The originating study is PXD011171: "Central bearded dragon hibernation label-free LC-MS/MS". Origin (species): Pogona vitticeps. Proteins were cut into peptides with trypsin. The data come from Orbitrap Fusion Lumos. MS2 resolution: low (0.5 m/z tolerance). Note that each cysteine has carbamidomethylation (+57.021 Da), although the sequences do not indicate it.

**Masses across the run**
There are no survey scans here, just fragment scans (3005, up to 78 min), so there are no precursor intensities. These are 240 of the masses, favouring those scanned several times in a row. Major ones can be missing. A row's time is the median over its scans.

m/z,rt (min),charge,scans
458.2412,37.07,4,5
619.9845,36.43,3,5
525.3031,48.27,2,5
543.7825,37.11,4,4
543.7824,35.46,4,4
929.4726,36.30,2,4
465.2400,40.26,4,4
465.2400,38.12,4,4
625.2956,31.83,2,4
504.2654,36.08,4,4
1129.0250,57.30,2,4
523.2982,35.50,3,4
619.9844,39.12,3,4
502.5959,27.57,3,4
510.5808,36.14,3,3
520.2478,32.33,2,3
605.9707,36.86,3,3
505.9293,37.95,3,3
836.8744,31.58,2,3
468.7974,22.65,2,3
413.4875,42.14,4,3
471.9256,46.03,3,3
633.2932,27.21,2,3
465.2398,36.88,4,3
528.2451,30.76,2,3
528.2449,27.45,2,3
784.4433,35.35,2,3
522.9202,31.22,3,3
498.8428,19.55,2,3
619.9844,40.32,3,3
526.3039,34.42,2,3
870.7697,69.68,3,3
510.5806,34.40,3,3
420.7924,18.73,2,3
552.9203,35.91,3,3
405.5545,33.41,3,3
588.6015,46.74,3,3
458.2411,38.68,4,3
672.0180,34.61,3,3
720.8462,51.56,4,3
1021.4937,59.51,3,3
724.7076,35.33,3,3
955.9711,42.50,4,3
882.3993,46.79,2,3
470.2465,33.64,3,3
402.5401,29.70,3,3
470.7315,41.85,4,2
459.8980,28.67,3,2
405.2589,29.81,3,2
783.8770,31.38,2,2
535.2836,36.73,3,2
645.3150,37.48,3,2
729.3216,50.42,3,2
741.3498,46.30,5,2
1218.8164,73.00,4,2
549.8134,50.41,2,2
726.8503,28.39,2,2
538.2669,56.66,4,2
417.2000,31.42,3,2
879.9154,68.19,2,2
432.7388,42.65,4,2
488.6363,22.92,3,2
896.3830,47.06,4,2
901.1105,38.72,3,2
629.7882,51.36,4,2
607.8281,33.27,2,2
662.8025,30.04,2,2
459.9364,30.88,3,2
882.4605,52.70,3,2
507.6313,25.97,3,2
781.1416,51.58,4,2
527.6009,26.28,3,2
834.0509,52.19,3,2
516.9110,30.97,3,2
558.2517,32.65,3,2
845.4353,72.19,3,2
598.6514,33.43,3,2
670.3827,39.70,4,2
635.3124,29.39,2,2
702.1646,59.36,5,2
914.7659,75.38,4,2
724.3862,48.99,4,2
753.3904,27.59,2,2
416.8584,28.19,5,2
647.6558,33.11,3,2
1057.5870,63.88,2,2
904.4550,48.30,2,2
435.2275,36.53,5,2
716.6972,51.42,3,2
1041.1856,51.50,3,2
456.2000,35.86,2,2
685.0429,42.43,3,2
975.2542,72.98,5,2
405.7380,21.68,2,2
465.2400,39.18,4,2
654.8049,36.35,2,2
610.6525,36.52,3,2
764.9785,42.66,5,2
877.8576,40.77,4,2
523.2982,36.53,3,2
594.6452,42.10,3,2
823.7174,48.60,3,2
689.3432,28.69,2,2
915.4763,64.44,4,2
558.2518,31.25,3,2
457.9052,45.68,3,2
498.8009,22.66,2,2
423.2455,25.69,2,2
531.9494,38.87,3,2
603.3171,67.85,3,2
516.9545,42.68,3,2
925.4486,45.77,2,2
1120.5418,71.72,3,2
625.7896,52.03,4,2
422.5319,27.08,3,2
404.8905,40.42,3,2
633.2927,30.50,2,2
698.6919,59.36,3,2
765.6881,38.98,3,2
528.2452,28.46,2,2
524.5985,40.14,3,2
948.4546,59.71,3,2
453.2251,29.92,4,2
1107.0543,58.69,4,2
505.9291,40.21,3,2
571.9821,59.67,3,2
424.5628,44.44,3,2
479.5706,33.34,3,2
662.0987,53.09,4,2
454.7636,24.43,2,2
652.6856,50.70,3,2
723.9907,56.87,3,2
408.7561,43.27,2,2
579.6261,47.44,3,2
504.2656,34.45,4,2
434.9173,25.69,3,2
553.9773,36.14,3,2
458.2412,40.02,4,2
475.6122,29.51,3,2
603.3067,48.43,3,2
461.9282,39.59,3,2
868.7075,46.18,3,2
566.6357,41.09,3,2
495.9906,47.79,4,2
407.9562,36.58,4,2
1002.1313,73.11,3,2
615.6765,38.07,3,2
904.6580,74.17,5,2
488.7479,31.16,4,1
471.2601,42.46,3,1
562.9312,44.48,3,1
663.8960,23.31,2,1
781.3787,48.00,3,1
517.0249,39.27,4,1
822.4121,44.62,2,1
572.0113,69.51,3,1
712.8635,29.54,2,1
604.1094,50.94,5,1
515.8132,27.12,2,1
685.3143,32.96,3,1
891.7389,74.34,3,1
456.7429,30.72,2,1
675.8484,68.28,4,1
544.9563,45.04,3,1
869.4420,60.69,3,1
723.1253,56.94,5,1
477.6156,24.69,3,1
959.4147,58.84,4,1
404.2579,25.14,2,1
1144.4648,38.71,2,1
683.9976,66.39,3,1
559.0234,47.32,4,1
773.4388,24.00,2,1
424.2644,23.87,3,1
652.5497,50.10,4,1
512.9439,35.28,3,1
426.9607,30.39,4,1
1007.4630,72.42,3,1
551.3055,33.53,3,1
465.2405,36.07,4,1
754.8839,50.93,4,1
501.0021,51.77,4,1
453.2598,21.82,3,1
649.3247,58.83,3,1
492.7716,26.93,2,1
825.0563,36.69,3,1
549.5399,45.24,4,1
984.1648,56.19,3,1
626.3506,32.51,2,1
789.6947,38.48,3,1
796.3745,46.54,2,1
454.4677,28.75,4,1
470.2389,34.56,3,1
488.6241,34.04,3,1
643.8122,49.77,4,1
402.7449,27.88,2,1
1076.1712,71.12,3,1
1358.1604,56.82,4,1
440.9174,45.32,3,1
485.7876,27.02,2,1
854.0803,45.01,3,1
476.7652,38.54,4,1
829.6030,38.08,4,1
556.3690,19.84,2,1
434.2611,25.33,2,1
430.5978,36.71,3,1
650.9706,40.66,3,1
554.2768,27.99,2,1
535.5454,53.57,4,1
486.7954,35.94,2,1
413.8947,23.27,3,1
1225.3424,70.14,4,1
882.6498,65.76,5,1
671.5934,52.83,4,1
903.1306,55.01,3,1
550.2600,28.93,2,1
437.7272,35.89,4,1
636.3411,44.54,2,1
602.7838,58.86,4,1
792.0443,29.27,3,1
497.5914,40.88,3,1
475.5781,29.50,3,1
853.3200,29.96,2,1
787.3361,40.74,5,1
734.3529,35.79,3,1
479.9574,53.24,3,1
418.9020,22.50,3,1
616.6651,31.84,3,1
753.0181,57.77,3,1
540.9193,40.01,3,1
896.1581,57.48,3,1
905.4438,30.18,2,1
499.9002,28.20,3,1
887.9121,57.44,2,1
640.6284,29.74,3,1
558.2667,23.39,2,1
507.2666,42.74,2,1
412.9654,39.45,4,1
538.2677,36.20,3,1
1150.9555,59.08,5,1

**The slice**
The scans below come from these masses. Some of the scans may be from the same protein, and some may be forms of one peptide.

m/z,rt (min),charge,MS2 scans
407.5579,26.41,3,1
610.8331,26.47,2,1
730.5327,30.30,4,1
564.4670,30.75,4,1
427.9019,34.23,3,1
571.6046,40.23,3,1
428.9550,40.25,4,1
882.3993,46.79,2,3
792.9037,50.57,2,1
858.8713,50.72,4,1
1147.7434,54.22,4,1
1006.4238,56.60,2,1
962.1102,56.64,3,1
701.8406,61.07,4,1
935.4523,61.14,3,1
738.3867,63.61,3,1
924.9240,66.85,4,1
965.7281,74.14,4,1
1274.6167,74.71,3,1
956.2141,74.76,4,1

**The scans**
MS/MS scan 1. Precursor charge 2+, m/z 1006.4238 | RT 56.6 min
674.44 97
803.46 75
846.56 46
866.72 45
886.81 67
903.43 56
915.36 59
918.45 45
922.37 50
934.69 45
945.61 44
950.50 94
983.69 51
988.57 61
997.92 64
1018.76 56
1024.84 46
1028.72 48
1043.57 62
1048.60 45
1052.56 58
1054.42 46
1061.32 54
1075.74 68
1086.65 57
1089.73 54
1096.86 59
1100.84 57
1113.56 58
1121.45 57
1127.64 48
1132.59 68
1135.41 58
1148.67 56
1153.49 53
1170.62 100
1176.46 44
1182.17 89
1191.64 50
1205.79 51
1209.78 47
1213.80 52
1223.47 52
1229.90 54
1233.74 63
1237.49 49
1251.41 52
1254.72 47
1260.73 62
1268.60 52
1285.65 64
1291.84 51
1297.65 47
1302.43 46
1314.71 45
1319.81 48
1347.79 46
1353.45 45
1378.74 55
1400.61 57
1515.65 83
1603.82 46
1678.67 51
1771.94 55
Fragment assignments:
* 674.44 = y6
* 803.46 = y7 +E
* 950.50 = y8 +F
* 1113.56 = y9 +Y
* 1170.62 = y10 +G
* 1285.65 = y11 +D
* 1400.61 = y12 +D
* 1515.65 = y13 +D
* 1678.67 = y14 +Y
Top candidate: IGYYDDDGYFEPSPSMR, 99%
Protein: Vitamin D3 hydroxylase-associated protein-like (LOC110086550, A0ABM5G7Q6)

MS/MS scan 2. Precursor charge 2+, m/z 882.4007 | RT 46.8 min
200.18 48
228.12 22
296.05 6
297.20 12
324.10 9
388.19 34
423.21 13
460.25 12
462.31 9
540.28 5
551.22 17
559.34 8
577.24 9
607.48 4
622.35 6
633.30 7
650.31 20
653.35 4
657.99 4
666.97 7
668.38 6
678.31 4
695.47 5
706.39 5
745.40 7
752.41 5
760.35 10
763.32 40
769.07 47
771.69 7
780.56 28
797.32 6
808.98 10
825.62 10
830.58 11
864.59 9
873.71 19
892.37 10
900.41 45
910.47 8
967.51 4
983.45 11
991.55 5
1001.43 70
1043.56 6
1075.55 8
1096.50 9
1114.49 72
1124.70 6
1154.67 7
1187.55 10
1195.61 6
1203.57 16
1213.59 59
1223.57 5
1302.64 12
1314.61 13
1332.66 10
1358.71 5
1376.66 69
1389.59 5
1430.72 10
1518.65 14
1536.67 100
Fragment assignments:
* 462.31 = y4
* 577.24 = y5 +D
* 706.39 = y6 +E
* 763.32 = y7 +G
* 900.41 = y8 +H
* 1001.43 = y9 +T
* 1114.49 = y10 +I
* 1213.59 = y11 +V
* 607.48 = y11 2+
* 1376.66 = y12 +Y
* 1536.67 = y13 +C
* 769.07 = y13 2+
* 825.62 = y14 2+ +I
* 228.12 = b2 +NI
* 388.19 = b3 +C
* 551.22 = b4 +Y
* 650.31 = b5 +V
* 1187.55 = b10
* 1302.64 = b11 +D
* 1430.72 = b12 +K
* 780.56 = b13 2+ +E
* 808.98 = b14 2+ +G
* 559.34 = y5-H2O
* 1096.50 = y10-H2O
* 1195.61 = y11-H2O
* 1358.71 = y12-H2O
* 1518.65 = y13-H2O
* 633.30 = b5-NH3
* 200.18 = a2
* 622.35 = a5
* 983.45 = b8-H2O or y9-H2O
* 873.71 = p-H2O 2+
Top candidate: NICYVITHGEDKEGE, 99%
Protein: Myosin regulatory light chain 11 (MYL11, A0A6J0V8L8)

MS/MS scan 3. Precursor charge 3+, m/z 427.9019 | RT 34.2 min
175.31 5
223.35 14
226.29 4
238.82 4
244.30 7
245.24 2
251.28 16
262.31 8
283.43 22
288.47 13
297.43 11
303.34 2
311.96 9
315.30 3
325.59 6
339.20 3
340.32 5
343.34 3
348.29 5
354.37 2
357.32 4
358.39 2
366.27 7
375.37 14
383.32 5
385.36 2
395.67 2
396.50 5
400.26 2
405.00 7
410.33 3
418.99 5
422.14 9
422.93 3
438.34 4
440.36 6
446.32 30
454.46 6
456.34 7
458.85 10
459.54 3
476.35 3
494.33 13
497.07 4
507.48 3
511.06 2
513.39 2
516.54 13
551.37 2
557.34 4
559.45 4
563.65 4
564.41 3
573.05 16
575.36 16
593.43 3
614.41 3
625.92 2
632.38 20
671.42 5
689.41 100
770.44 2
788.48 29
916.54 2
Fragment assignments:
* 175.31 = y1 +R
* 262.31 = y2 +S
* 375.37 = y3 +L
* 446.32 = y4 +A
* 575.36 = y5 +E
* 632.38 = y6 +G
* 689.41 = y7 +G
* 788.48 = y8 +V
* 916.54 = y9 +K
* 458.85 = y9 2+
* 516.54 = y10 2+ +D
* 573.05 = y11 2+ +L
* 251.28 = b2 +HL
* 366.27 = b3 +D
* 494.33 = b4 +K
* 593.43 = b5 +V
* 297.43 = b5 2+
* 454.46 = b9 2+
* 357.32 = y3-H2O
* 557.34 = y5-H2O
* 614.41 = y6-H2O
* 671.42 = y7-H2O
* 476.35 = b4-H2O
* 288.47 = y5 2+ or b5-H2O 2+
* 422.14 = p-H2O 3+
Top candidate: HLDKVGGEALSR, 99%
Protein: Hemoglobin subunit alpha-D-like (LOC110089112, A0A6J0V5V6) (or a close relative)

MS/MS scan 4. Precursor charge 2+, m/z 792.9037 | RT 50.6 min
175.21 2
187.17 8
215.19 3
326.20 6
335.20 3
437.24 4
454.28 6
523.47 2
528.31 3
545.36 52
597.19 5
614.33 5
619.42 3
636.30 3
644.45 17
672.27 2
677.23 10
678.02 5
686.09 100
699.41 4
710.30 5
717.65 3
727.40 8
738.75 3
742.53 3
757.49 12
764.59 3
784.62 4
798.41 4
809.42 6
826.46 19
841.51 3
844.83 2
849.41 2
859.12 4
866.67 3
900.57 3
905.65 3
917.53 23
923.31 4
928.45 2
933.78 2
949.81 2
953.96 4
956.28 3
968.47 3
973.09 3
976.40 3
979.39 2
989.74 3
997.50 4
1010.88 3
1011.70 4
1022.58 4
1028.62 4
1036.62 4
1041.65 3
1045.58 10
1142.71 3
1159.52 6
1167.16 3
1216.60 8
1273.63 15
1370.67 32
Fragment assignments:
* 175.21 = y1 +R
* 335.20 = y2 +C
* 545.36 = y4 +PI
* 644.45 = y5 +V
* 757.49 = y6 +I
* 917.53 = y7 +C
* 1045.58 = y8 +Q
* 1159.52 = y9 +N
* 1216.60 = y10 +G
* 1273.63 = y11 +G
* 1370.67 = y12 +P
* 686.09 = y12 2+
* 742.53 = y13 2+ +L
* 215.19 = b2 +TL
* 528.31 = y4-NH3
* 900.57 = y7-NH3
* 1028.62 = y8-NH3
* 1022.58 = b10-H2O
* 187.17 = a2
Top candidate: TLPGGNQCIVPICR, 99%
Protein: Fibrillin-1 isoform X1 (FBN1, A0ABM5EYF8)

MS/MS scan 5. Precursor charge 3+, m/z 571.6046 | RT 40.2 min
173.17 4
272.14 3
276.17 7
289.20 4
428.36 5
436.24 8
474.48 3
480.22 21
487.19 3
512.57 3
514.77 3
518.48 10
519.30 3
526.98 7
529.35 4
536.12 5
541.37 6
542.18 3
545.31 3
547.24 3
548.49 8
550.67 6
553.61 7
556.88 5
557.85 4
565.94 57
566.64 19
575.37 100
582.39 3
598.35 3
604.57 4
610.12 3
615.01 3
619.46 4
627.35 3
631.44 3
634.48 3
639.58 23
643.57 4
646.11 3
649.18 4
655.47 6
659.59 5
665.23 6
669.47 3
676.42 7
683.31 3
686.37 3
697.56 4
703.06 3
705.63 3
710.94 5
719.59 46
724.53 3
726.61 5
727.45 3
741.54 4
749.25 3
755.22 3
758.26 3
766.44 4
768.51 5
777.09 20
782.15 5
Fragment assignments:
* 428.36 = y4
* 529.35 = y5 +T
* 676.42 = y6 +F
* 575.37 = y10 2+
* 639.58 = y11 2+ +K
* 719.59 = y12 2+ +C
* 480.22 = y12 3+
* 777.09 = y13 2+ +D
* 276.17 = b2 +CD
* 436.24 = b3 +C
* 566.64 = y10-H2O 2+
* 518.48 = y13 3+ or y9-NH3 2+
* 565.94 = p-H2O 3+
Top candidate: CDCKPGYRFTPVGR, 99%
Protein: Fibrillin-1 isoform X1 (FBN1, A0ABM5EYF8)

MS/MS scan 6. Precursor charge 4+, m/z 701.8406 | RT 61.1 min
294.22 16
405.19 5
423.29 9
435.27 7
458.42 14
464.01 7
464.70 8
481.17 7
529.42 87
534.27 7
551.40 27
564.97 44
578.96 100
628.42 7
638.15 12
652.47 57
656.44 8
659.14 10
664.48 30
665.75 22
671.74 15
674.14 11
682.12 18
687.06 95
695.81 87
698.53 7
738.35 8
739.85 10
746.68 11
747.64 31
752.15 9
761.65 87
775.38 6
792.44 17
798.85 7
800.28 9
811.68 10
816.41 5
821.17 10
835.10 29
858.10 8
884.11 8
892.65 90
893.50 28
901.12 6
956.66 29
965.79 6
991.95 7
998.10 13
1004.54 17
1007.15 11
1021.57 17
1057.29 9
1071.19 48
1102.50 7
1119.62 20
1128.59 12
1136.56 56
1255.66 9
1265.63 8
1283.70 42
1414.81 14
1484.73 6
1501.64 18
Fragment assignments:
* 294.22 = y2 +FK
* 423.29 = y3 +E
* 551.40 = y4 +Q
* 664.48 = y5 +I
* 792.44 = y6 +Q
* 893.50 = y7 +T
* 1021.57 = y8 +Q
* 1136.56 = y9 +D
* 1283.70 = y10 +F
* 1414.81 = y11 +M
* 1501.64 = y12 +S
* 529.42 = b11 2+
* 578.96 = b12 2+ +V
* 652.47 = b13 2+ +F
* 435.27 = b13 3+
* 695.81 = b14 2+ +S
* 761.65 = b15 2+ +M
* 835.10 = b16 2+ +F
* 892.65 = b17 2+ +D
* 956.66 = b18 2+ +Q
* 638.15 = b18 3+
* 1007.15 = b19 2+ +T
* 671.74 = b19 3+
* 1071.19 = b20 2+ +Q
* 405.19 = y3-H2O
* 534.27 = y4-NH3
* 775.38 = y6-NH3
* 1004.54 = y8-NH3
* 1265.63 = y10-H2O
* 1484.73 = y12-NH3
* 687.06 = b14-H2O 2+
* 998.10 = b19-H2O 2+
Top candidate: RRAAAEGGSSNVFSMFDQTQIQEFK, 99%
Protein: Myosin regulatory light chain 11 (MYL11, A0A6J0V8L8)

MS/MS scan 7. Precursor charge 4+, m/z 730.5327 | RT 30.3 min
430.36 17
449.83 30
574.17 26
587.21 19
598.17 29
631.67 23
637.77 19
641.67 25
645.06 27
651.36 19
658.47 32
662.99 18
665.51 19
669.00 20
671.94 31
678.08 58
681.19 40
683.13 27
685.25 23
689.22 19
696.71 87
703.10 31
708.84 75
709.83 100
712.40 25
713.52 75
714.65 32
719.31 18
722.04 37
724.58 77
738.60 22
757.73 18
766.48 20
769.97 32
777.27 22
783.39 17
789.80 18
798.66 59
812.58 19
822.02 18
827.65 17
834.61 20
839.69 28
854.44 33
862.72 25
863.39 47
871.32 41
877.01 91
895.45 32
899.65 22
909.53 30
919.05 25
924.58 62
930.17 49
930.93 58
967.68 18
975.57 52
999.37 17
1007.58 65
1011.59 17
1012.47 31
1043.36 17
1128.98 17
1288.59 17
Fragment assignments:
* 683.13 = y5
* 449.83 = y7 2+ +SK
* 587.21 = y9 2+ +CD
* 1288.59 = y10 +D
* 713.52 = y11 2+ +H
* 769.97 = y12 2+ +I
* 798.66 = y13 2+ +G
* 862.72 = y14 2+ +E
* 1007.58 = y16 2+ +CE
* 671.94 = y16 3+
* 1128.98 = y18 2+ +NE
* 877.01 = y21 3+ +KDQ
* 930.17 = y22 3+ +C
* 777.27 = b6
* 598.17 = b9 2+ +ECE
* 1011.59 = b16 2+
Top candidate: MCKDQNECEEGIHDCDSKQM[+15.9949]TCK, 99%
Protein: Fibrillin-1 isoform X1 (FBN1, A0ABM5EYF8)

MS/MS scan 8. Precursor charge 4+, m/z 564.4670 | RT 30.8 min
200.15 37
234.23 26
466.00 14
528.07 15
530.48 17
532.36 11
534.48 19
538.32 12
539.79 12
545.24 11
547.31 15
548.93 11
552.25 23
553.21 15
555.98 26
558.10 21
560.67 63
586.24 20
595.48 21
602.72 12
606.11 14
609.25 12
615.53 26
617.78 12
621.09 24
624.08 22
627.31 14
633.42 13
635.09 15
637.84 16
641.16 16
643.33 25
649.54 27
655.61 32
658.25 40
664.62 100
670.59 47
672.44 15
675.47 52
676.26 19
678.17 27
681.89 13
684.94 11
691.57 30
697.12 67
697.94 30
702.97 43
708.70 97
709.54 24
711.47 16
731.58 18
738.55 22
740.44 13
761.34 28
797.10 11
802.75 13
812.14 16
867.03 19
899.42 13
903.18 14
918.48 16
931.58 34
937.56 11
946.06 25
Against scan 7, this peptide measures about 664.26 Da lighter. Moved by the same mass, divided by the ion's charge: that scan's y16 2+ to 675.47 (y11 2+ here), y18 2+ to 797.10 (y13 2+ here), y21 3+ to 655.61 (y16 3+ here), y22 3+ to 708.70 (y17 3+ here).
Fragment assignments:
* 234.23 = y2 +SK
* 761.34 = y6
* 931.58 = y8 +GI
* 595.48 = y10 2+ +EE
* 675.47 = y11 2+ +C
* 797.10 = y13 2+ +NE
* 918.48 = y15 2+ +DQ
* 655.61 = y16 3+ +K
* 708.70 = y17 3+ +C
* 691.57 = b11 2+
Top candidate: MCKDQNECEEGIHDCDSK, 99%
Protein: Fibrillin-1 isoform X1 (FBN1, A0ABM5EYF8)

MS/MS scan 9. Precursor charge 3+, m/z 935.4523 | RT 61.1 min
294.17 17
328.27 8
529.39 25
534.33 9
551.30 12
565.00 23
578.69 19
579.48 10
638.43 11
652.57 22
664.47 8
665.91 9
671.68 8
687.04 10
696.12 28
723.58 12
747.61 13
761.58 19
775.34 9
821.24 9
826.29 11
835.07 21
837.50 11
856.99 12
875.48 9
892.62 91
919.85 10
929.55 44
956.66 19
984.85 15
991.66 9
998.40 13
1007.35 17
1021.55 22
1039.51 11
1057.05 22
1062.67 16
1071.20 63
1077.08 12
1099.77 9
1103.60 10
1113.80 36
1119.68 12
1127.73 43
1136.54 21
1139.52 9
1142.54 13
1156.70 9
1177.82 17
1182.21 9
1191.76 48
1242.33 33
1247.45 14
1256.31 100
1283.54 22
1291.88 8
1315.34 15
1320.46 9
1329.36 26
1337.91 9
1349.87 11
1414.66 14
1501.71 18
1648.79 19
Same neutral mass as scan 6, at another charge and at about the same time. Shared peaks include that scan's y2, y4, y5, y8, y9, y10, y11 and y12.
Fragment assignments:
* 294.17 = y2 +FK
* 551.30 = y4 +QE
* 664.47 = y5 +I
* 1021.55 = y8 +QTQ
* 1136.54 = y9 +D
* 1283.54 = y10 +F
* 1414.66 = y11 +M
* 1501.71 = y12 +S
* 1648.79 = y13 +F
* 328.27 = b6 2+
* 529.39 = b11 2+
* 1156.70 = b12 +V
* 578.69 = b12 2+
* 652.57 = b13 2+ +F
* 696.12 = b14 2+ +S
* 761.58 = b15 2+ +M
* 835.07 = b16 2+ +F
* 892.62 = b17 2+ +D
* 956.66 = b18 2+ +Q
* 1007.35 = b19 2+ +T
* 1071.20 = b20 2+ +Q
* 1127.73 = b21 2+ +I
* 1191.76 = b22 2+ +Q
* 1256.31 = b23 2+ +E
* 875.48 = y7-H2O
* 1039.51 = b11-H2O
* 687.04 = b14-H2O 2+
* 929.55 = p-H2O 3+
Top candidate: RRAAAEGGSSNVFSMFDQTQIQEFK, 99%
Protein: Myosin regulatory light chain 11 (MYL11, A0A6J0V8L8)

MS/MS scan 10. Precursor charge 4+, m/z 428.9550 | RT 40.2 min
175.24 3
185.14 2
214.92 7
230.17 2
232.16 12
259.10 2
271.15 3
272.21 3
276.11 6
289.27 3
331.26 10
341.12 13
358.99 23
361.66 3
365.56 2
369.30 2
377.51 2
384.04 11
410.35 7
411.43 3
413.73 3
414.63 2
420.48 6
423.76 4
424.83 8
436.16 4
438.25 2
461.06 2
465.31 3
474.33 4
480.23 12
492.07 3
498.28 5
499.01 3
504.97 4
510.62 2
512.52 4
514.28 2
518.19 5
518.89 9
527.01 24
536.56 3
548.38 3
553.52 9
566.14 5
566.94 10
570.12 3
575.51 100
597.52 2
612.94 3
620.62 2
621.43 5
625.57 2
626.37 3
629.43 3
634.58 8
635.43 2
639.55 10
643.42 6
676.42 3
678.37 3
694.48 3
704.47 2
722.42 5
The same neutral mass as scan 5, in a different charge state and at about the same time. Shared peaks include that scan's b2, b3, y6, y10 2+, y11 2+ and y12 3+.
Fragment assignments:
* 175.24 = y1 +R
* 232.16 = y2 +G
* 331.26 = y3 +V
* 676.42 = y6 +FTP
* 527.01 = y9 2+ +GYR
* 575.51 = y10 2+ +P
* 384.04 = y10 3+
* 639.55 = y11 2+ +K
* 480.23 = y12 3+ +C
* 276.11 = b2 +CD
* 436.16 = b3 +C
Top candidate: CDCKPGYRFTPVGR, 99%
Protein: Fibrillin-1 isoform X1 (FBN1, A0ABM5EYF8)

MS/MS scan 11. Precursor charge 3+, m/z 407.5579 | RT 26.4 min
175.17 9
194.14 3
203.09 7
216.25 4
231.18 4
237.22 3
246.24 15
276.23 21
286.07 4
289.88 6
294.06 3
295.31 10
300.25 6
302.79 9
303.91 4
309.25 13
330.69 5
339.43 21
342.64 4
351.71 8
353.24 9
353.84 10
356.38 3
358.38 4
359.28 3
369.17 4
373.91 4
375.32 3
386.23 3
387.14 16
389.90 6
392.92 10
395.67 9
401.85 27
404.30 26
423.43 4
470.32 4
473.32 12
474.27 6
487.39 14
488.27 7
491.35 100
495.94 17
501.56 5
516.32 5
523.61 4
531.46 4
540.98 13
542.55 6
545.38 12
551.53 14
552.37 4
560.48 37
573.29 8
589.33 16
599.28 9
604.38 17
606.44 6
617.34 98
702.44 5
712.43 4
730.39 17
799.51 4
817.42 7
Fragment assignments:
* 175.17 = y1 +R
* 276.23 = y2 +T
* 404.30 = y3 +K
* 491.35 = y4 +S
* 246.24 = y4 2+
* 604.38 = y5 +I
* 302.79 = y5 2+
* 495.94 = y8 2+ +RTE
* 560.48 = y9 2+ +E
* 231.18 = b2 +TE
* 387.14 = b3 +R
* 617.34 = b5 +TE
* 309.25 = b5 2+
* 730.39 = b6 +I
* 817.42 = b7 +S
* 551.53 = y9-H2O 2+
* 369.17 = b3-H2O
* 470.32 = b4-H2O
* 599.28 = b5-H2O
* 712.43 = b6-H2O
* 203.09 = a2
* 473.32 = b8 2+ or y4-H2O
* 401.85 = p-H2O 3+
Top candidate: TERTEISKTR, 99%
Protein: Filamin-C isoform X1 (FLNC, A0ABM5GLI9)

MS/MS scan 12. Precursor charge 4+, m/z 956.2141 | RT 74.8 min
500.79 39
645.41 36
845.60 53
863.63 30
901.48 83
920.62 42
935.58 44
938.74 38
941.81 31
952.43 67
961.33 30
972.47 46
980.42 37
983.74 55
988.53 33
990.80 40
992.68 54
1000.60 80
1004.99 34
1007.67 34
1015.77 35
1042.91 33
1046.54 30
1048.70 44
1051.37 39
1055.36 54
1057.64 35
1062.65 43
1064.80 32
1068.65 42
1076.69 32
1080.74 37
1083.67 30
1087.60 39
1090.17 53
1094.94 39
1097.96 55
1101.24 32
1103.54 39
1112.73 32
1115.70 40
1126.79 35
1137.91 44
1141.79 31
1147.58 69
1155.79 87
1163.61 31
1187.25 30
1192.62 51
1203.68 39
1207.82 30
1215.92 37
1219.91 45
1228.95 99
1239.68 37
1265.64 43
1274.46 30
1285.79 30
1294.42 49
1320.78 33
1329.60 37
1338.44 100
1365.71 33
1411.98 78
Fragment assignments:
* 645.41 = y5
* 845.60 = y7 +TV
* 992.68 = y8 +F
* 1192.62 = y10 +EA
* 1320.78 = y11 +K
* 1155.79 = y19 2+
* 1338.44 = y22 2+ +SMF
* 1411.98 = y23 2+ +F
* 901.48 = b10
* 1000.60 = b11 +V
* 500.79 = b11 2+
* 1147.58 = b12 +F
* 1365.71 = b14 +SM
* 1285.79 = y21-H2O 2+
* 1083.67 = y28-H2O 3+
Top candidate: RAAAEGGSSNVFSMFDQTQIQEFKEAFTVIDQNR, 90%
Protein: Myosin regulatory light chain 11 (MYL11, A0A6J0V8L8)

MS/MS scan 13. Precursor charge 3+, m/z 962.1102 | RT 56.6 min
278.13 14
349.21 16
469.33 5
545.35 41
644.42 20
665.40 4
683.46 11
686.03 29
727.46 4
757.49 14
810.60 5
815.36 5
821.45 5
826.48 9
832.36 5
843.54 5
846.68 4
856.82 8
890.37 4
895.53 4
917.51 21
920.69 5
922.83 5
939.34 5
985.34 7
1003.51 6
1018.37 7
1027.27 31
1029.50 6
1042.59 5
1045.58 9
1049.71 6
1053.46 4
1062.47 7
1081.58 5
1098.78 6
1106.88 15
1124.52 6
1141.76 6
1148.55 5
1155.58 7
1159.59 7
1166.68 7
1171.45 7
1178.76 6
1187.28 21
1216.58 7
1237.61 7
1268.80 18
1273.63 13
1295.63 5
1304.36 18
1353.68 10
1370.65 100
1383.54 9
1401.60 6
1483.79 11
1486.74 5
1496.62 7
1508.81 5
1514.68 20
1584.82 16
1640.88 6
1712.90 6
Relative to scan 4, the neutral mass is about 1299.52 Da heavier. Recurring here: scan 4's y6, y7, y8, y9, y10, y11, y12 and y12 2+. Shifted by that mass: scan 4's b2 to 1514.68 (b12 here).
Fragment assignments:
* 545.35 = y4
* 644.42 = y5 +V
* 757.49 = y6 +I
* 917.51 = y7 +C
* 1045.58 = y8 +Q
* 1159.59 = y9 +N
* 1216.58 = y10 +G
* 1273.63 = y11 +G
* 1370.65 = y12 +P
* 686.03 = y12 2+
* 1483.79 = y13 +L
* 1584.82 = y14 +T
* 1712.90 = y15 +K
* 1027.27 = y18 2+ +PGW
* 1106.88 = y19 2+ +C
* 1187.28 = y20 2+ +C
* 1268.80 = y21 2+ +Y
* 1304.36 = y22 2+ +A
* 278.13 = b2 +YN
* 349.21 = b3 +A
* 832.36 = b6 +YCC
* 1401.60 = b11
* 1514.68 = b12 +L
* 920.69 = b16 2+
* 1353.68 = y12-NH3
* 815.36 = b6-NH3
* 1383.54 = b11-H2O
* 1496.62 = b12-H2O
Top candidate: YNAYCCPGWKTLPGGNQCIVPICR, 99%
Protein: Fibrillin-1 isoform X1 (FBN1, A0ABM5EYF8)

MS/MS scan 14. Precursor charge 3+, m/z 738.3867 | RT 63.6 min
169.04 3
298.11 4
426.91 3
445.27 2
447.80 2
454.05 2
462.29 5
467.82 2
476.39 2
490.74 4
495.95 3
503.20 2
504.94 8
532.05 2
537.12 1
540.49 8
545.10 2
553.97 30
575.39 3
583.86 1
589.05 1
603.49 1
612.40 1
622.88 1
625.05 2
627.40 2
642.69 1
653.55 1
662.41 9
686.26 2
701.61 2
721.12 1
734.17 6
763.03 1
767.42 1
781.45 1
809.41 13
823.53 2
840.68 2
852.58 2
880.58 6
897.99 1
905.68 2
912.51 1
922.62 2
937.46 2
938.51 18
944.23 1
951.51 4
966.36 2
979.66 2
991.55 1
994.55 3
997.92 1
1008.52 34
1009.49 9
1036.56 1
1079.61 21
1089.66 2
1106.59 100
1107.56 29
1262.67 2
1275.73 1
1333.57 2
Fragment assignments:
* 462.29 = y3 +WTR
* 575.39 = y4 +I
* 662.41 = y5 +S
* 809.41 = y6 +F
* 938.51 = y7 +E
* 1009.49 = y8 +A
* 1106.59 = y9 +P
* 553.97 = y9 2+
* 1262.67 = y11 +GV
* 823.53 = y15 2+
* 937.46 = y17 2+ +LD
* 880.58 = b10
* 951.51 = b11 +A
* 476.39 = b11 2+
* 1008.52 = b12 +G
* 504.94 = b12 2+
* 1275.73 = b15 +VPA
* 445.27 = y3-NH3
* 169.04 = b3-NH3
* 495.95 = b12-H2O 2+
* 1079.61 = a13
Top candidate: AGGPGLDRGVAGVPAEFSIWTR, 99%
Protein: Filamin-C isoform X1 (FLNC, A0ABM5GLI9)

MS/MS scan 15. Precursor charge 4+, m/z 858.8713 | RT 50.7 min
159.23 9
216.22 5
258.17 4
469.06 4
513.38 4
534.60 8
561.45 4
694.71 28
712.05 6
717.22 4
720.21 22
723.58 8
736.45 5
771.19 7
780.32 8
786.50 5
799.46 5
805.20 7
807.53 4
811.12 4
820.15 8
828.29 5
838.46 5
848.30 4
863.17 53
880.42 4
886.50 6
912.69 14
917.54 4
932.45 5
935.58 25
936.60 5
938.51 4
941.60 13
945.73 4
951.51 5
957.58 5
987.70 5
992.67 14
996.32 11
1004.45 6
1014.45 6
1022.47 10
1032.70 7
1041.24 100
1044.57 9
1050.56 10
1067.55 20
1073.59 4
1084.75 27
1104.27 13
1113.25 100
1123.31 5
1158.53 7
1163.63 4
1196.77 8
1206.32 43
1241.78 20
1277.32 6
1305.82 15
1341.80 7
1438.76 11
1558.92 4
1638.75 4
Fragment assignments:
* 1067.55 = y9
* 912.69 = y15 2+
* 992.67 = y16 2+ +C
* 1041.24 = y17 2+ +P
* 694.71 = y17 3+
* 1084.75 = y18 2+ +S
* 1113.25 = y19 2+ +G
* 1206.32 = y20 2+ +W
* 1241.78 = y21 2+ +A
* 828.29 = y21 3+
* 1277.32 = y22 2+ +A
* 1305.82 = y23 2+ +G
* 216.22 = b2 +SQ
* 880.42 = b8
* 951.51 = b9 +A
* 1022.47 = b10 +A
* 1050.56 = y9-NH3
* 1104.27 = y19-H2O 2+
* 1004.45 = b10-H2O
* 863.17 = y14 2+ or b8-NH3
* 159.23 = immonium W
Top candidate: SQCCSSLGAAWGSPCVPCERDPICSKGYSR, 90%
Protein: Fibrillin-1 isoform X1 (FBN1, A0ABM5EYF8)

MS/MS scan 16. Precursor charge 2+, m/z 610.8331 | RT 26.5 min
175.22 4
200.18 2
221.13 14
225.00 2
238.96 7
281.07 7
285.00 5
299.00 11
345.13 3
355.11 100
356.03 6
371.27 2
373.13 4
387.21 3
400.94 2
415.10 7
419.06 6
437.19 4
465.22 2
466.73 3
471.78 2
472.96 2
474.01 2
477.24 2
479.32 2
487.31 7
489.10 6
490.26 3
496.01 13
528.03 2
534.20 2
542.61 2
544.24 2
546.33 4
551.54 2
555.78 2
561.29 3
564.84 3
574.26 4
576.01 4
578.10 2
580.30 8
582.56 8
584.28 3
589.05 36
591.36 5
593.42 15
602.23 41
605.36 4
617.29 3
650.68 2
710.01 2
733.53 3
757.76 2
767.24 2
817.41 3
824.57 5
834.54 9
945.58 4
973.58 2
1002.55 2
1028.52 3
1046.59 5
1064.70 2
Same neutral mass as scan 11, in a different charge state and at about the same time. Recurring here: that scan's b5, y1 and y8 2+.
Fragment assignments:
* 175.22 = y1 +R
* 733.53 = y6
* 834.54 = y7 +T
* 496.01 = y8 2+ +R
* 617.29 = b5
* 945.58 = b8 +ISK
* 1046.59 = b9 +T
* 973.58 = y8-NH3
* 1028.52 = b9-H2O
* 602.23 = p-H2O 2+
Top candidate: TERTEISKTR, 99%
Protein: Filamin-C isoform X1 (FLNC, A0ABM5GLI9)

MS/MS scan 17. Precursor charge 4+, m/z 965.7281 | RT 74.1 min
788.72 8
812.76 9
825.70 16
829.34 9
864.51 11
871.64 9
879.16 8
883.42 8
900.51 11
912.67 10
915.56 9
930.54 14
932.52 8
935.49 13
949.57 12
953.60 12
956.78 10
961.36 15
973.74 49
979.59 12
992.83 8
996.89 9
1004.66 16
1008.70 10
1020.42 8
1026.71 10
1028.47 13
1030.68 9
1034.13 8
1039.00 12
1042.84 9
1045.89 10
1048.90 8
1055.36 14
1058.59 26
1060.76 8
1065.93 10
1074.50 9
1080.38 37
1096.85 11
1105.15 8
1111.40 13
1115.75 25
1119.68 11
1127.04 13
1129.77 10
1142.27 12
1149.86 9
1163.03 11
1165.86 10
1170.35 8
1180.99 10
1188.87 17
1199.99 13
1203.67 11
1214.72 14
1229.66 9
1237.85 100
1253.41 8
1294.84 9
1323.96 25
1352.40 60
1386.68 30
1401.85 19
Fragment assignments:
* 973.74 = y18 2+
* 1080.38 = y20 2+ +NV
* 1115.75 = y21 2+ +A
* 1237.85 = y23 2+ +PF
* 1323.96 = y25 2+ +GD
* 1352.40 = y26 2+ +G
* 1401.85 = y27 2+ +V
* 829.34 = b7
* 930.54 = b8 +T
* 1058.59 = b9 +Q
* 1214.72 = b11 +VG
* 1386.68 = b13 +GD
Top candidate: EVRVEESTQVGGDPFANVFGDFLGRESLGSFGSITR, 90%
Protein: Filamin-C isoform X1 (FLNC, A0ABM5GLI9)

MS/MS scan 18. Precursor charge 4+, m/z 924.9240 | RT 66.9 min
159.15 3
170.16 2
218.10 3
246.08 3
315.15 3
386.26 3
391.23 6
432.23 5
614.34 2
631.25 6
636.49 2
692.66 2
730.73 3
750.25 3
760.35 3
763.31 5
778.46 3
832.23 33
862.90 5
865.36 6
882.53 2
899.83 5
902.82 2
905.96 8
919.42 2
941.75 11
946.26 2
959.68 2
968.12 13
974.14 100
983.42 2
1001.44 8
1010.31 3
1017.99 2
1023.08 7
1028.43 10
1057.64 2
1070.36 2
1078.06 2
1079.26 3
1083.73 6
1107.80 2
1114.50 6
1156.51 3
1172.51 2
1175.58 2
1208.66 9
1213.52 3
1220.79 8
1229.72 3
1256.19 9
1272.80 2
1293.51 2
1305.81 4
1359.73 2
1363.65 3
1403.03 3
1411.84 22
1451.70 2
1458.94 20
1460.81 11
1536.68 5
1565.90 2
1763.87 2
Compared with scan 2, this peptide measures about 1932.88 Da heavier. Shared peaks include scan 2's y7, y9, y10, y11 and y13.
Fragment assignments:
* 763.31 = y7
* 1001.44 = y9 +TH
* 1114.50 = y10 +I
* 1213.52 = y11 +V
* 1536.68 = y13 +CY
* 1763.87 = y15 +NI
* 1028.43 = y17 2+ +YK
* 1220.79 = y21 2+
* 1256.19 = y22 2+ +A
* 1305.81 = y23 2+ +V
* 1411.84 = y25 2+ +PD
* 941.75 = y25 3+
* 974.14 = y26 3+ +P
* 246.08 = b2 +NM
* 432.23 = b3 +W
* 631.25 = b5 +QA
* 778.46 = b6 +F
* 983.42 = y9-H2O
* 614.34 = b5-NH3
* 760.35 = b6-H2O
* 1458.94 = b25-H2O 2+
* 218.10 = a2
* 159.15 = immonium W
Top candidate: NMWQAFPPDVAGNVDYKNICYVITHGEDKEGE, 99%
Protein: Myosin regulatory light chain 11 (MYL11, A0A6J0V8L8)

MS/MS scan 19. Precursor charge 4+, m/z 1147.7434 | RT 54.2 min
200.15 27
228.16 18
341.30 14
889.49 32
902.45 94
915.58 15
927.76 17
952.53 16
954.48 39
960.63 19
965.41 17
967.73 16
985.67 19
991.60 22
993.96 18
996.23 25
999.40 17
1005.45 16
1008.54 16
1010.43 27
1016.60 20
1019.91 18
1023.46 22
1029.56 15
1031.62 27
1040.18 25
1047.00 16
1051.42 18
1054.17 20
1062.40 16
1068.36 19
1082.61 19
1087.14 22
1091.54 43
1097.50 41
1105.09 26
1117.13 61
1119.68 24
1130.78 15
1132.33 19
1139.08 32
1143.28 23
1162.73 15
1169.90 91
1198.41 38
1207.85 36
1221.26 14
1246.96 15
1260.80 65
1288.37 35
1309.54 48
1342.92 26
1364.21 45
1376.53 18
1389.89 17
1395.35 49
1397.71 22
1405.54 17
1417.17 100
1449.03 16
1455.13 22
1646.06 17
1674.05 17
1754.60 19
Fragment assignments:
* 902.45 = y8
* 1405.54 = y12
* 889.49 = y15 2+ +ENE
* 1105.09 = y19 2+
* 1198.41 = y21 2+ +GE
* 954.48 = y25 3+
* 1674.05 = y30 2+
* 1260.80 = y33 3+ +CIC
* 1309.54 = y34 3+ +M[+15.9949]
* 1364.21 = y35 3+ +Y
* 228.16 = b2 +NL
* 341.30 = b3 +I
* 1082.61 = b9
* 991.60 = b17 2+
* 952.53 = b8-NH3
* 1117.13 = b20-H2O 2+
* 200.15 = a2
* 1097.50 = b19 2+ or y29 3+
* 1169.90 = y20 2+ or y31 3+
* 1143.28 = p-H2O 4+
Top candidate: NLIGTYM[+15.9949]CICGPGFQPRPDGEGCVDENECQSKPGLCENGR, 90%
Protein: Fibrillin-1 isoform X1 (FBN1, A0ABM5EYF8)

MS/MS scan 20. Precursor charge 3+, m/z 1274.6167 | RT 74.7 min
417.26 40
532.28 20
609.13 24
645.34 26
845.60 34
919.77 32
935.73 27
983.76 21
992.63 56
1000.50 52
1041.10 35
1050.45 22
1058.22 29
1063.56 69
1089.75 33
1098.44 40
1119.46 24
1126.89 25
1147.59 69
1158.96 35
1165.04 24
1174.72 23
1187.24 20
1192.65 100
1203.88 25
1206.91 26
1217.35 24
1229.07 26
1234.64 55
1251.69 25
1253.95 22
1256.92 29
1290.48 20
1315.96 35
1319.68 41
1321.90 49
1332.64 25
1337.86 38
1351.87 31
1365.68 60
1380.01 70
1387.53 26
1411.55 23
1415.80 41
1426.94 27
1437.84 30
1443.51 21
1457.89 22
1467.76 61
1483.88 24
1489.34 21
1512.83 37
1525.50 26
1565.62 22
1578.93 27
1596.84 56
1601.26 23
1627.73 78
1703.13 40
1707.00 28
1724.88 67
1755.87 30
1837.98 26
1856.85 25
The same neutral mass as scan 12, in a different charge state and at about the same time. Shared peaks include that scan's b11, b12, b14, y5, y7, y8, y10 and y23 2+.
Fragment assignments:
* 417.26 = y3 +QNR
* 532.28 = y4 +D
* 645.34 = y5 +I
* 845.60 = y7 +TV
* 992.63 = y8 +F
* 1063.56 = y9 +A
* 1192.65 = y10 +E
* 1467.76 = y12 +FK
* 1596.84 = y13 +E
* 1724.88 = y14 +Q
* 1837.98 = y15 +I
* 983.76 = y16 2+ +Q
* 1098.44 = y18 2+ +QT
* 1229.07 = y20 2+ +FD
* 1411.55 = y23 2+ +FSM
* 1000.50 = b11
* 1147.59 = b12 +F
* 1234.64 = b13 +S
* 1365.68 = b14 +M
* 1512.83 = b15 +F
* 1627.73 = b16 +D
* 1755.87 = b17 +Q
* 1856.85 = b18 +T
* 1251.69 = b23 2+
* 1315.96 = b24 2+ +K
* 1380.01 = b25 2+ +E
* 1415.80 = b26 2+ +A
* 1489.34 = b27 2+ +F
* 1703.13 = b31 2+
* 1174.72 = y10-H2O
Top candidate: RAAAEGGSSNVFSMFDQTQIQEFKEAFTVIDQNR, 99%
Protein: Myosin regulatory light chain 11 (MYL11, A0A6J0V8L8)

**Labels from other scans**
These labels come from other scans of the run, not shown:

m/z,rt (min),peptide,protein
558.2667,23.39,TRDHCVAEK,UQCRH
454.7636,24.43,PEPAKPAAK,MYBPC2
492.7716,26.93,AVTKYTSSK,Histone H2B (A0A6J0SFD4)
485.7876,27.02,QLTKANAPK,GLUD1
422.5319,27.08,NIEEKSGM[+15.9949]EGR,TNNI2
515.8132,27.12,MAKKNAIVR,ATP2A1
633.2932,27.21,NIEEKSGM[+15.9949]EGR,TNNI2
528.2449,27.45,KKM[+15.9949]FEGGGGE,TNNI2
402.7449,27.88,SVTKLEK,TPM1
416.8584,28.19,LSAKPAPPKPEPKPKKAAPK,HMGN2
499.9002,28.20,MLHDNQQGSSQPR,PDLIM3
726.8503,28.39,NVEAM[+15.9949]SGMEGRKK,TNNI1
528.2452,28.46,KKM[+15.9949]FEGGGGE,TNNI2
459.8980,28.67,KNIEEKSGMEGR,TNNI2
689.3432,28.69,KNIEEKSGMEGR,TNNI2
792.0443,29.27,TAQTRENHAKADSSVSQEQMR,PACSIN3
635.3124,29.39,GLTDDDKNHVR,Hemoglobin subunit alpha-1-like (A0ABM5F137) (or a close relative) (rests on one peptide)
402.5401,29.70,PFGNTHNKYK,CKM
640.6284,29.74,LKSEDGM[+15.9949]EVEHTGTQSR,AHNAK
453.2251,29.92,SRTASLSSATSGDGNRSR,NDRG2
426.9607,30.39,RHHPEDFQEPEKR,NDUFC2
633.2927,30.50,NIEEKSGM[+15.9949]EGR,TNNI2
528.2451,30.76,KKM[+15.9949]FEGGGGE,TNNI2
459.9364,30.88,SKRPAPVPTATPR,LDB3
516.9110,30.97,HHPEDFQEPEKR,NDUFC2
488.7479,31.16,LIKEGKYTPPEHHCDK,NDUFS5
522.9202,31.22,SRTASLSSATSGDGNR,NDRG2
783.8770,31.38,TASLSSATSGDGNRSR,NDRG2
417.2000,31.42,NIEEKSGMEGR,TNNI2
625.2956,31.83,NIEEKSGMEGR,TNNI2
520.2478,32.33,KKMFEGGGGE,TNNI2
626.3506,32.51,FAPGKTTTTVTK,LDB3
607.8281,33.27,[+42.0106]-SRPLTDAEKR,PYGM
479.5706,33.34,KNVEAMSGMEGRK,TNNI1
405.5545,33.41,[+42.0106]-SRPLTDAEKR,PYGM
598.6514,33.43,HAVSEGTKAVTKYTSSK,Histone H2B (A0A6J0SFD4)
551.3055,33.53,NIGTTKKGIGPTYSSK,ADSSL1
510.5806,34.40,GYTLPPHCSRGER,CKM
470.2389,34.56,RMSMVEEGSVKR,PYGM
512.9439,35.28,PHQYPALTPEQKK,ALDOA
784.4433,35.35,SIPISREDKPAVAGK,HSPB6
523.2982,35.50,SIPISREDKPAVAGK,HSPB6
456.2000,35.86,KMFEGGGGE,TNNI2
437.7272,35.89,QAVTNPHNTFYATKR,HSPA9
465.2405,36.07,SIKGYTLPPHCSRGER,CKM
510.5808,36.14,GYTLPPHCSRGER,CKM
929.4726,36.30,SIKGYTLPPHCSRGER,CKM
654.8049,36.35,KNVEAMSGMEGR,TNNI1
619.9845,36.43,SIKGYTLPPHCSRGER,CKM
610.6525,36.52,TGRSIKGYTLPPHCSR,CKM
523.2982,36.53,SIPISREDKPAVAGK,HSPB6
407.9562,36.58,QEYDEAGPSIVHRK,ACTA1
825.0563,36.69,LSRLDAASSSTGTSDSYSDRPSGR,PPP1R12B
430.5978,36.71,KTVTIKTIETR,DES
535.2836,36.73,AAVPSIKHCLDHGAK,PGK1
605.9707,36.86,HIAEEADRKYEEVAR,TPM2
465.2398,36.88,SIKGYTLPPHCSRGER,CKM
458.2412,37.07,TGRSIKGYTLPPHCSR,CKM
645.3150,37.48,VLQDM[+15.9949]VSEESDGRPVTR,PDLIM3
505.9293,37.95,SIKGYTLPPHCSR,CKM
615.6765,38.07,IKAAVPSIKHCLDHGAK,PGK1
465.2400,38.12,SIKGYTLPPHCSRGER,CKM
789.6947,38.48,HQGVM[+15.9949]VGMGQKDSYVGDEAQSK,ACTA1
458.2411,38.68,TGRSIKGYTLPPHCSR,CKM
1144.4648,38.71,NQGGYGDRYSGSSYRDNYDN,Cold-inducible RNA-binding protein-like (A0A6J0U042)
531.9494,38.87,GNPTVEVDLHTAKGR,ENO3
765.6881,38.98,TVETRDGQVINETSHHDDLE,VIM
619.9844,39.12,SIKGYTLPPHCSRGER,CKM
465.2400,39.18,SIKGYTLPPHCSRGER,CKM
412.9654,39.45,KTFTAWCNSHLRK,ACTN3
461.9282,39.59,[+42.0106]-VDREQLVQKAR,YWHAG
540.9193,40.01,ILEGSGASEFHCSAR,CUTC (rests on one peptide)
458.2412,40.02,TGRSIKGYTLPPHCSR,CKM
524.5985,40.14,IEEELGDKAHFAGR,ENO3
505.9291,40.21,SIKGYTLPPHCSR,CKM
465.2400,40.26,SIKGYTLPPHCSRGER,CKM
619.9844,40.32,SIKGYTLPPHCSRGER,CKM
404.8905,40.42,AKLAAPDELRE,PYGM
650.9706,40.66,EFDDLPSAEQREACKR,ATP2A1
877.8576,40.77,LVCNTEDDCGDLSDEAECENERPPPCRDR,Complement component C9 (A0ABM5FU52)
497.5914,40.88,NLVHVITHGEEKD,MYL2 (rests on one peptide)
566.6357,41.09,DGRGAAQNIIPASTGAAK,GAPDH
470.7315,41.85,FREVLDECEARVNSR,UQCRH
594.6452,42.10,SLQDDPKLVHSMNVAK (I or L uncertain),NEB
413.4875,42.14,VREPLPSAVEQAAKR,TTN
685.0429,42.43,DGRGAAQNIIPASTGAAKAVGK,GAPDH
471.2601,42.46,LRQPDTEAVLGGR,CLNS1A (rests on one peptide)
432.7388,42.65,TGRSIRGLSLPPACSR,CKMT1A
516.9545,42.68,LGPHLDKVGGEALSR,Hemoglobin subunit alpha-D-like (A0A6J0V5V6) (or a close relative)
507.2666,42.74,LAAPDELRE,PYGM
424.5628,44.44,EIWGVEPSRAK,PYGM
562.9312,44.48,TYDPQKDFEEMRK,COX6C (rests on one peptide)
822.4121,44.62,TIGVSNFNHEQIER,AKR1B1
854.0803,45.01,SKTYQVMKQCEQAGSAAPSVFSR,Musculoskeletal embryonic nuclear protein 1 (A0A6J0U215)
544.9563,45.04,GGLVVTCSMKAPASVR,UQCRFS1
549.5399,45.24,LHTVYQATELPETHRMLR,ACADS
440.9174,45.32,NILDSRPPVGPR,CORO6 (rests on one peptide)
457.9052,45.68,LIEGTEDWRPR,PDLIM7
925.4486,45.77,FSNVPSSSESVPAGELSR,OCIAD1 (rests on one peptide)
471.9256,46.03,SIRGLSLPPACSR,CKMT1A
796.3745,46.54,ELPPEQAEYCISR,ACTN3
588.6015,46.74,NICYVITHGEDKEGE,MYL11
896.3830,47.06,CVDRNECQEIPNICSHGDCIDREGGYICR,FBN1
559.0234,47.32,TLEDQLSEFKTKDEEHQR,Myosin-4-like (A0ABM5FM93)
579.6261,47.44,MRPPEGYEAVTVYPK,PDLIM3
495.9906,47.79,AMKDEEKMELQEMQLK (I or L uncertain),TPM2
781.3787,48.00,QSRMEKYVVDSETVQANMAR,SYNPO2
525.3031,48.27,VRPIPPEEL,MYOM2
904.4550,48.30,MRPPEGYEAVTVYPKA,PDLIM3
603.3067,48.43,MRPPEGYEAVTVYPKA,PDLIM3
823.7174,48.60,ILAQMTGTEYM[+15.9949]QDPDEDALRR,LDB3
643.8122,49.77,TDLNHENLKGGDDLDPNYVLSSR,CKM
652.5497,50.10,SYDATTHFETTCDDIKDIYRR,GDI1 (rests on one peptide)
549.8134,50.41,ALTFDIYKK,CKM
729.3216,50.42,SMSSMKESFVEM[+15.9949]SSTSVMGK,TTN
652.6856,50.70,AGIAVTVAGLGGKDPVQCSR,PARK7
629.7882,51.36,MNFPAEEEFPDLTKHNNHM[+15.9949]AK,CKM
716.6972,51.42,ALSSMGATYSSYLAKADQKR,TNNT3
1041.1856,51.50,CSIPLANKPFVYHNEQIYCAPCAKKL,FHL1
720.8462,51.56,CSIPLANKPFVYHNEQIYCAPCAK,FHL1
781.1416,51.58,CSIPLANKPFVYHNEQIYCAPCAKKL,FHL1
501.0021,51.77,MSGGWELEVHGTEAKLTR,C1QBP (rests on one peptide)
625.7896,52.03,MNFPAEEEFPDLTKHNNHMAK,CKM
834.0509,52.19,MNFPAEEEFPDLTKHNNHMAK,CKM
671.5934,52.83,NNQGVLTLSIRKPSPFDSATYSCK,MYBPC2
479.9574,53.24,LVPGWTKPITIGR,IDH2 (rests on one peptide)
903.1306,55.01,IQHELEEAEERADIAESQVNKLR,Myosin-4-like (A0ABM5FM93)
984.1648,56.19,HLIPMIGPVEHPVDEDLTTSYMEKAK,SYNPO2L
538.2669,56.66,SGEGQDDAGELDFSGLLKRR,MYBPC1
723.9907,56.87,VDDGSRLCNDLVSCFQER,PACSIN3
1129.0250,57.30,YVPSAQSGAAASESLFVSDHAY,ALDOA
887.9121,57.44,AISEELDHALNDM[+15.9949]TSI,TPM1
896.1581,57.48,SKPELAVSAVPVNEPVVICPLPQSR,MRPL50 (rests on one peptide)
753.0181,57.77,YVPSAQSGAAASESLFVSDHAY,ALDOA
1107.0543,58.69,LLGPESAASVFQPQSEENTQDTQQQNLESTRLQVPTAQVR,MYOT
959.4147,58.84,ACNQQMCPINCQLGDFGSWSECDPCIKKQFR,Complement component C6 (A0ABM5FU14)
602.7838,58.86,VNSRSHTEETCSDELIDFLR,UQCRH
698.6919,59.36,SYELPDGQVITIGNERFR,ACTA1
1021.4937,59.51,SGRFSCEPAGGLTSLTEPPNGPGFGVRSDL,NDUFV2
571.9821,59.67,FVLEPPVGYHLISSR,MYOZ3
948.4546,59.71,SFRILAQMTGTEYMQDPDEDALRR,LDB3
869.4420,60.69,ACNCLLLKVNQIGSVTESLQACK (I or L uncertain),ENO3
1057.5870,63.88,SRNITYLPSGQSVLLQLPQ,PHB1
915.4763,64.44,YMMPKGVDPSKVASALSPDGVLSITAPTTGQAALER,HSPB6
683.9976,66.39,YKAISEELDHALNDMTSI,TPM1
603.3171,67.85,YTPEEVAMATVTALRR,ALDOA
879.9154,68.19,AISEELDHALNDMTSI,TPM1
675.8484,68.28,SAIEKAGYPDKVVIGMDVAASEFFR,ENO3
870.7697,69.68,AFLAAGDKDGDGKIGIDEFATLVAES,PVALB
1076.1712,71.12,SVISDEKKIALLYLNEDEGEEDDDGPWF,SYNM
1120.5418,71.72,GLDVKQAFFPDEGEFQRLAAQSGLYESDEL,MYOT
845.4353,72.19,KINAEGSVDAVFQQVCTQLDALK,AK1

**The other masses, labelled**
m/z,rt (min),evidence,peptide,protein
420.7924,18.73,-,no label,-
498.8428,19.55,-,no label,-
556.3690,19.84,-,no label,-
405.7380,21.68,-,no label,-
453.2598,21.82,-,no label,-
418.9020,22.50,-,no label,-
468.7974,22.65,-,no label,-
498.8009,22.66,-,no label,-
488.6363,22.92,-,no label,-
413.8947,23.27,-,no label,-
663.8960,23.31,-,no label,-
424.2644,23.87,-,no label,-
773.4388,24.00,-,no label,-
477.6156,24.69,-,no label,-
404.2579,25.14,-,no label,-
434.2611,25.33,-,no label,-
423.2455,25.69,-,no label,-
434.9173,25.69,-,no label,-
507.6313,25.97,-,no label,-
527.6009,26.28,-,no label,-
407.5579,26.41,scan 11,TERTEISKTR,FLNC
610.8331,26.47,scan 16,TERTEISKTR,FLNC
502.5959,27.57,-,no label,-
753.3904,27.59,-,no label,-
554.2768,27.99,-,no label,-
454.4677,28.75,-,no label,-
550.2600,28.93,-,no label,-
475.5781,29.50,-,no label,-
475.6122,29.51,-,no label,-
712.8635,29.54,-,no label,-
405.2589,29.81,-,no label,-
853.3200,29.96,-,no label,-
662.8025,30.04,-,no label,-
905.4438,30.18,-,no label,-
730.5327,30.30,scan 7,MCKDQNECEEGIHDCDSKQM[+15.9949]TCK,FBN1
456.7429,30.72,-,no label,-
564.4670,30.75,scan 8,MCKDQNECEEGIHDCDSK,FBN1
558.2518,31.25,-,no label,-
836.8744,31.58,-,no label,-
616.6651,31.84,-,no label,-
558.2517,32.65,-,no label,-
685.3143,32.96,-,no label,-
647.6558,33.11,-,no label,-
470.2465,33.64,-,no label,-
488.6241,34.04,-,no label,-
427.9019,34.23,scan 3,HLDKVGGEALSR,Hemoglobin subunit alpha-D-like (A0A6J0V5V6) (or a close relative)
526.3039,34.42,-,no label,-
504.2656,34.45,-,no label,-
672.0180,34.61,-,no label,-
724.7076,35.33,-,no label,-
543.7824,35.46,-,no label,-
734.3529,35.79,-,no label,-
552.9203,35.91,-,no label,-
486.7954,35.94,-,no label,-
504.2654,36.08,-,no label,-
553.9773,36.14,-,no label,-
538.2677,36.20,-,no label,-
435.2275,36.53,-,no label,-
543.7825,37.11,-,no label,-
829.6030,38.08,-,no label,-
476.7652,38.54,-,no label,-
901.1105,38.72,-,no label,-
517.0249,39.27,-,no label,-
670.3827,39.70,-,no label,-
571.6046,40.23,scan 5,CDCKPGYRFTPVGR,FBN1
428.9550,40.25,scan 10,CDCKPGYRFTPVGR,FBN1
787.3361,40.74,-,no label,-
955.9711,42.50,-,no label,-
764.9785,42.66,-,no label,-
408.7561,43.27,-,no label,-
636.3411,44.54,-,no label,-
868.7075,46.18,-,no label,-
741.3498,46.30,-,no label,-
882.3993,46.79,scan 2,NICYVITHGEDKEGE,MYL11
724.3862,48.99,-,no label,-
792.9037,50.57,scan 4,TLPGGNQCIVPICR,FBN1
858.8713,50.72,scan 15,SQCCSSLGAAWGSPCVPCERDPICSKGYSR,FBN1
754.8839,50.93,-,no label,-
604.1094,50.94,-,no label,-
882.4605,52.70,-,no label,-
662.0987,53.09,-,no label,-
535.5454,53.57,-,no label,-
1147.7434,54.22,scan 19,NLIGTYM[+15.9949]CICGPGFQPRPDGEGCVDENECQSKPGLCENGR,FBN1
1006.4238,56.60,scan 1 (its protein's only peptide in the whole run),IGYYDDDGYFEPSPSMR,Vitamin D3 hydroxylase-associated protein-like (A0ABM5G7Q6) (rests on one peptide)
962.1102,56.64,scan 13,YNAYCCPGWKTLPGGNQCIVPICR,FBN1
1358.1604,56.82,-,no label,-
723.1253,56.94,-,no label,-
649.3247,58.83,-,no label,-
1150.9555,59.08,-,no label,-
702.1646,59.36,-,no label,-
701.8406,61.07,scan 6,RRAAAEGGSSNVFSMFDQTQIQEFK,MYL11
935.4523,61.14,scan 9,RRAAAEGGSSNVFSMFDQTQIQEFK,MYL11
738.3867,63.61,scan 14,AGGPGLDRGVAGVPAEFSIWTR,FLNC
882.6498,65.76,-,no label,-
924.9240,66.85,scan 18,NMWQAFPPDVAGNVDYKNICYVITHGEDKEGE,MYL11
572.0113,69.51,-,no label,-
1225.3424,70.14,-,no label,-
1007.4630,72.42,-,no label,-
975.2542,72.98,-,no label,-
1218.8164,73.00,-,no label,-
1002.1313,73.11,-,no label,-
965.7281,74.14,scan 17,EVRVEESTQVGGDPFANVFGDFLGRESLGSFGSITR,FLNC
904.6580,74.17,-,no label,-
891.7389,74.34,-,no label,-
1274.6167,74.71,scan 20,RAAAEGGSSNVFSMFDQTQIQEFKEAFTVIDQNR,MYL11
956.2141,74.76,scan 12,RAAAEGGSSNVFSMFDQTQIQEFKEAFTVIDQNR,MYL11
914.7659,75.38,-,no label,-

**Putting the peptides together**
- Scans 2, 6, 9, 12, 18 and 20: 4 peptides of Myosin regulatory light chain 11 (MYL11, A0A6J0V8L8). These scans cover residues 8-42 and 139-170 of its 170 residues.
- Scans 4, 5, 7, 8, 10, 13, 15 and 19: 7 peptides of Fibrillin-1 isoform X1 (FBN1, A0ABM5EYF8). These scans cover residues 114-137, 922-951, 1882-1895 and 2293-2355 of its 2921 residues.
- Scans 11, 14, 16 and 17: 3 peptides of Filamin-C isoform X1 (FLNC, A0ABM5GLI9). These scans cover residues 2192-2201, 2208-2243 and 2323-2344 of its 2733 residues.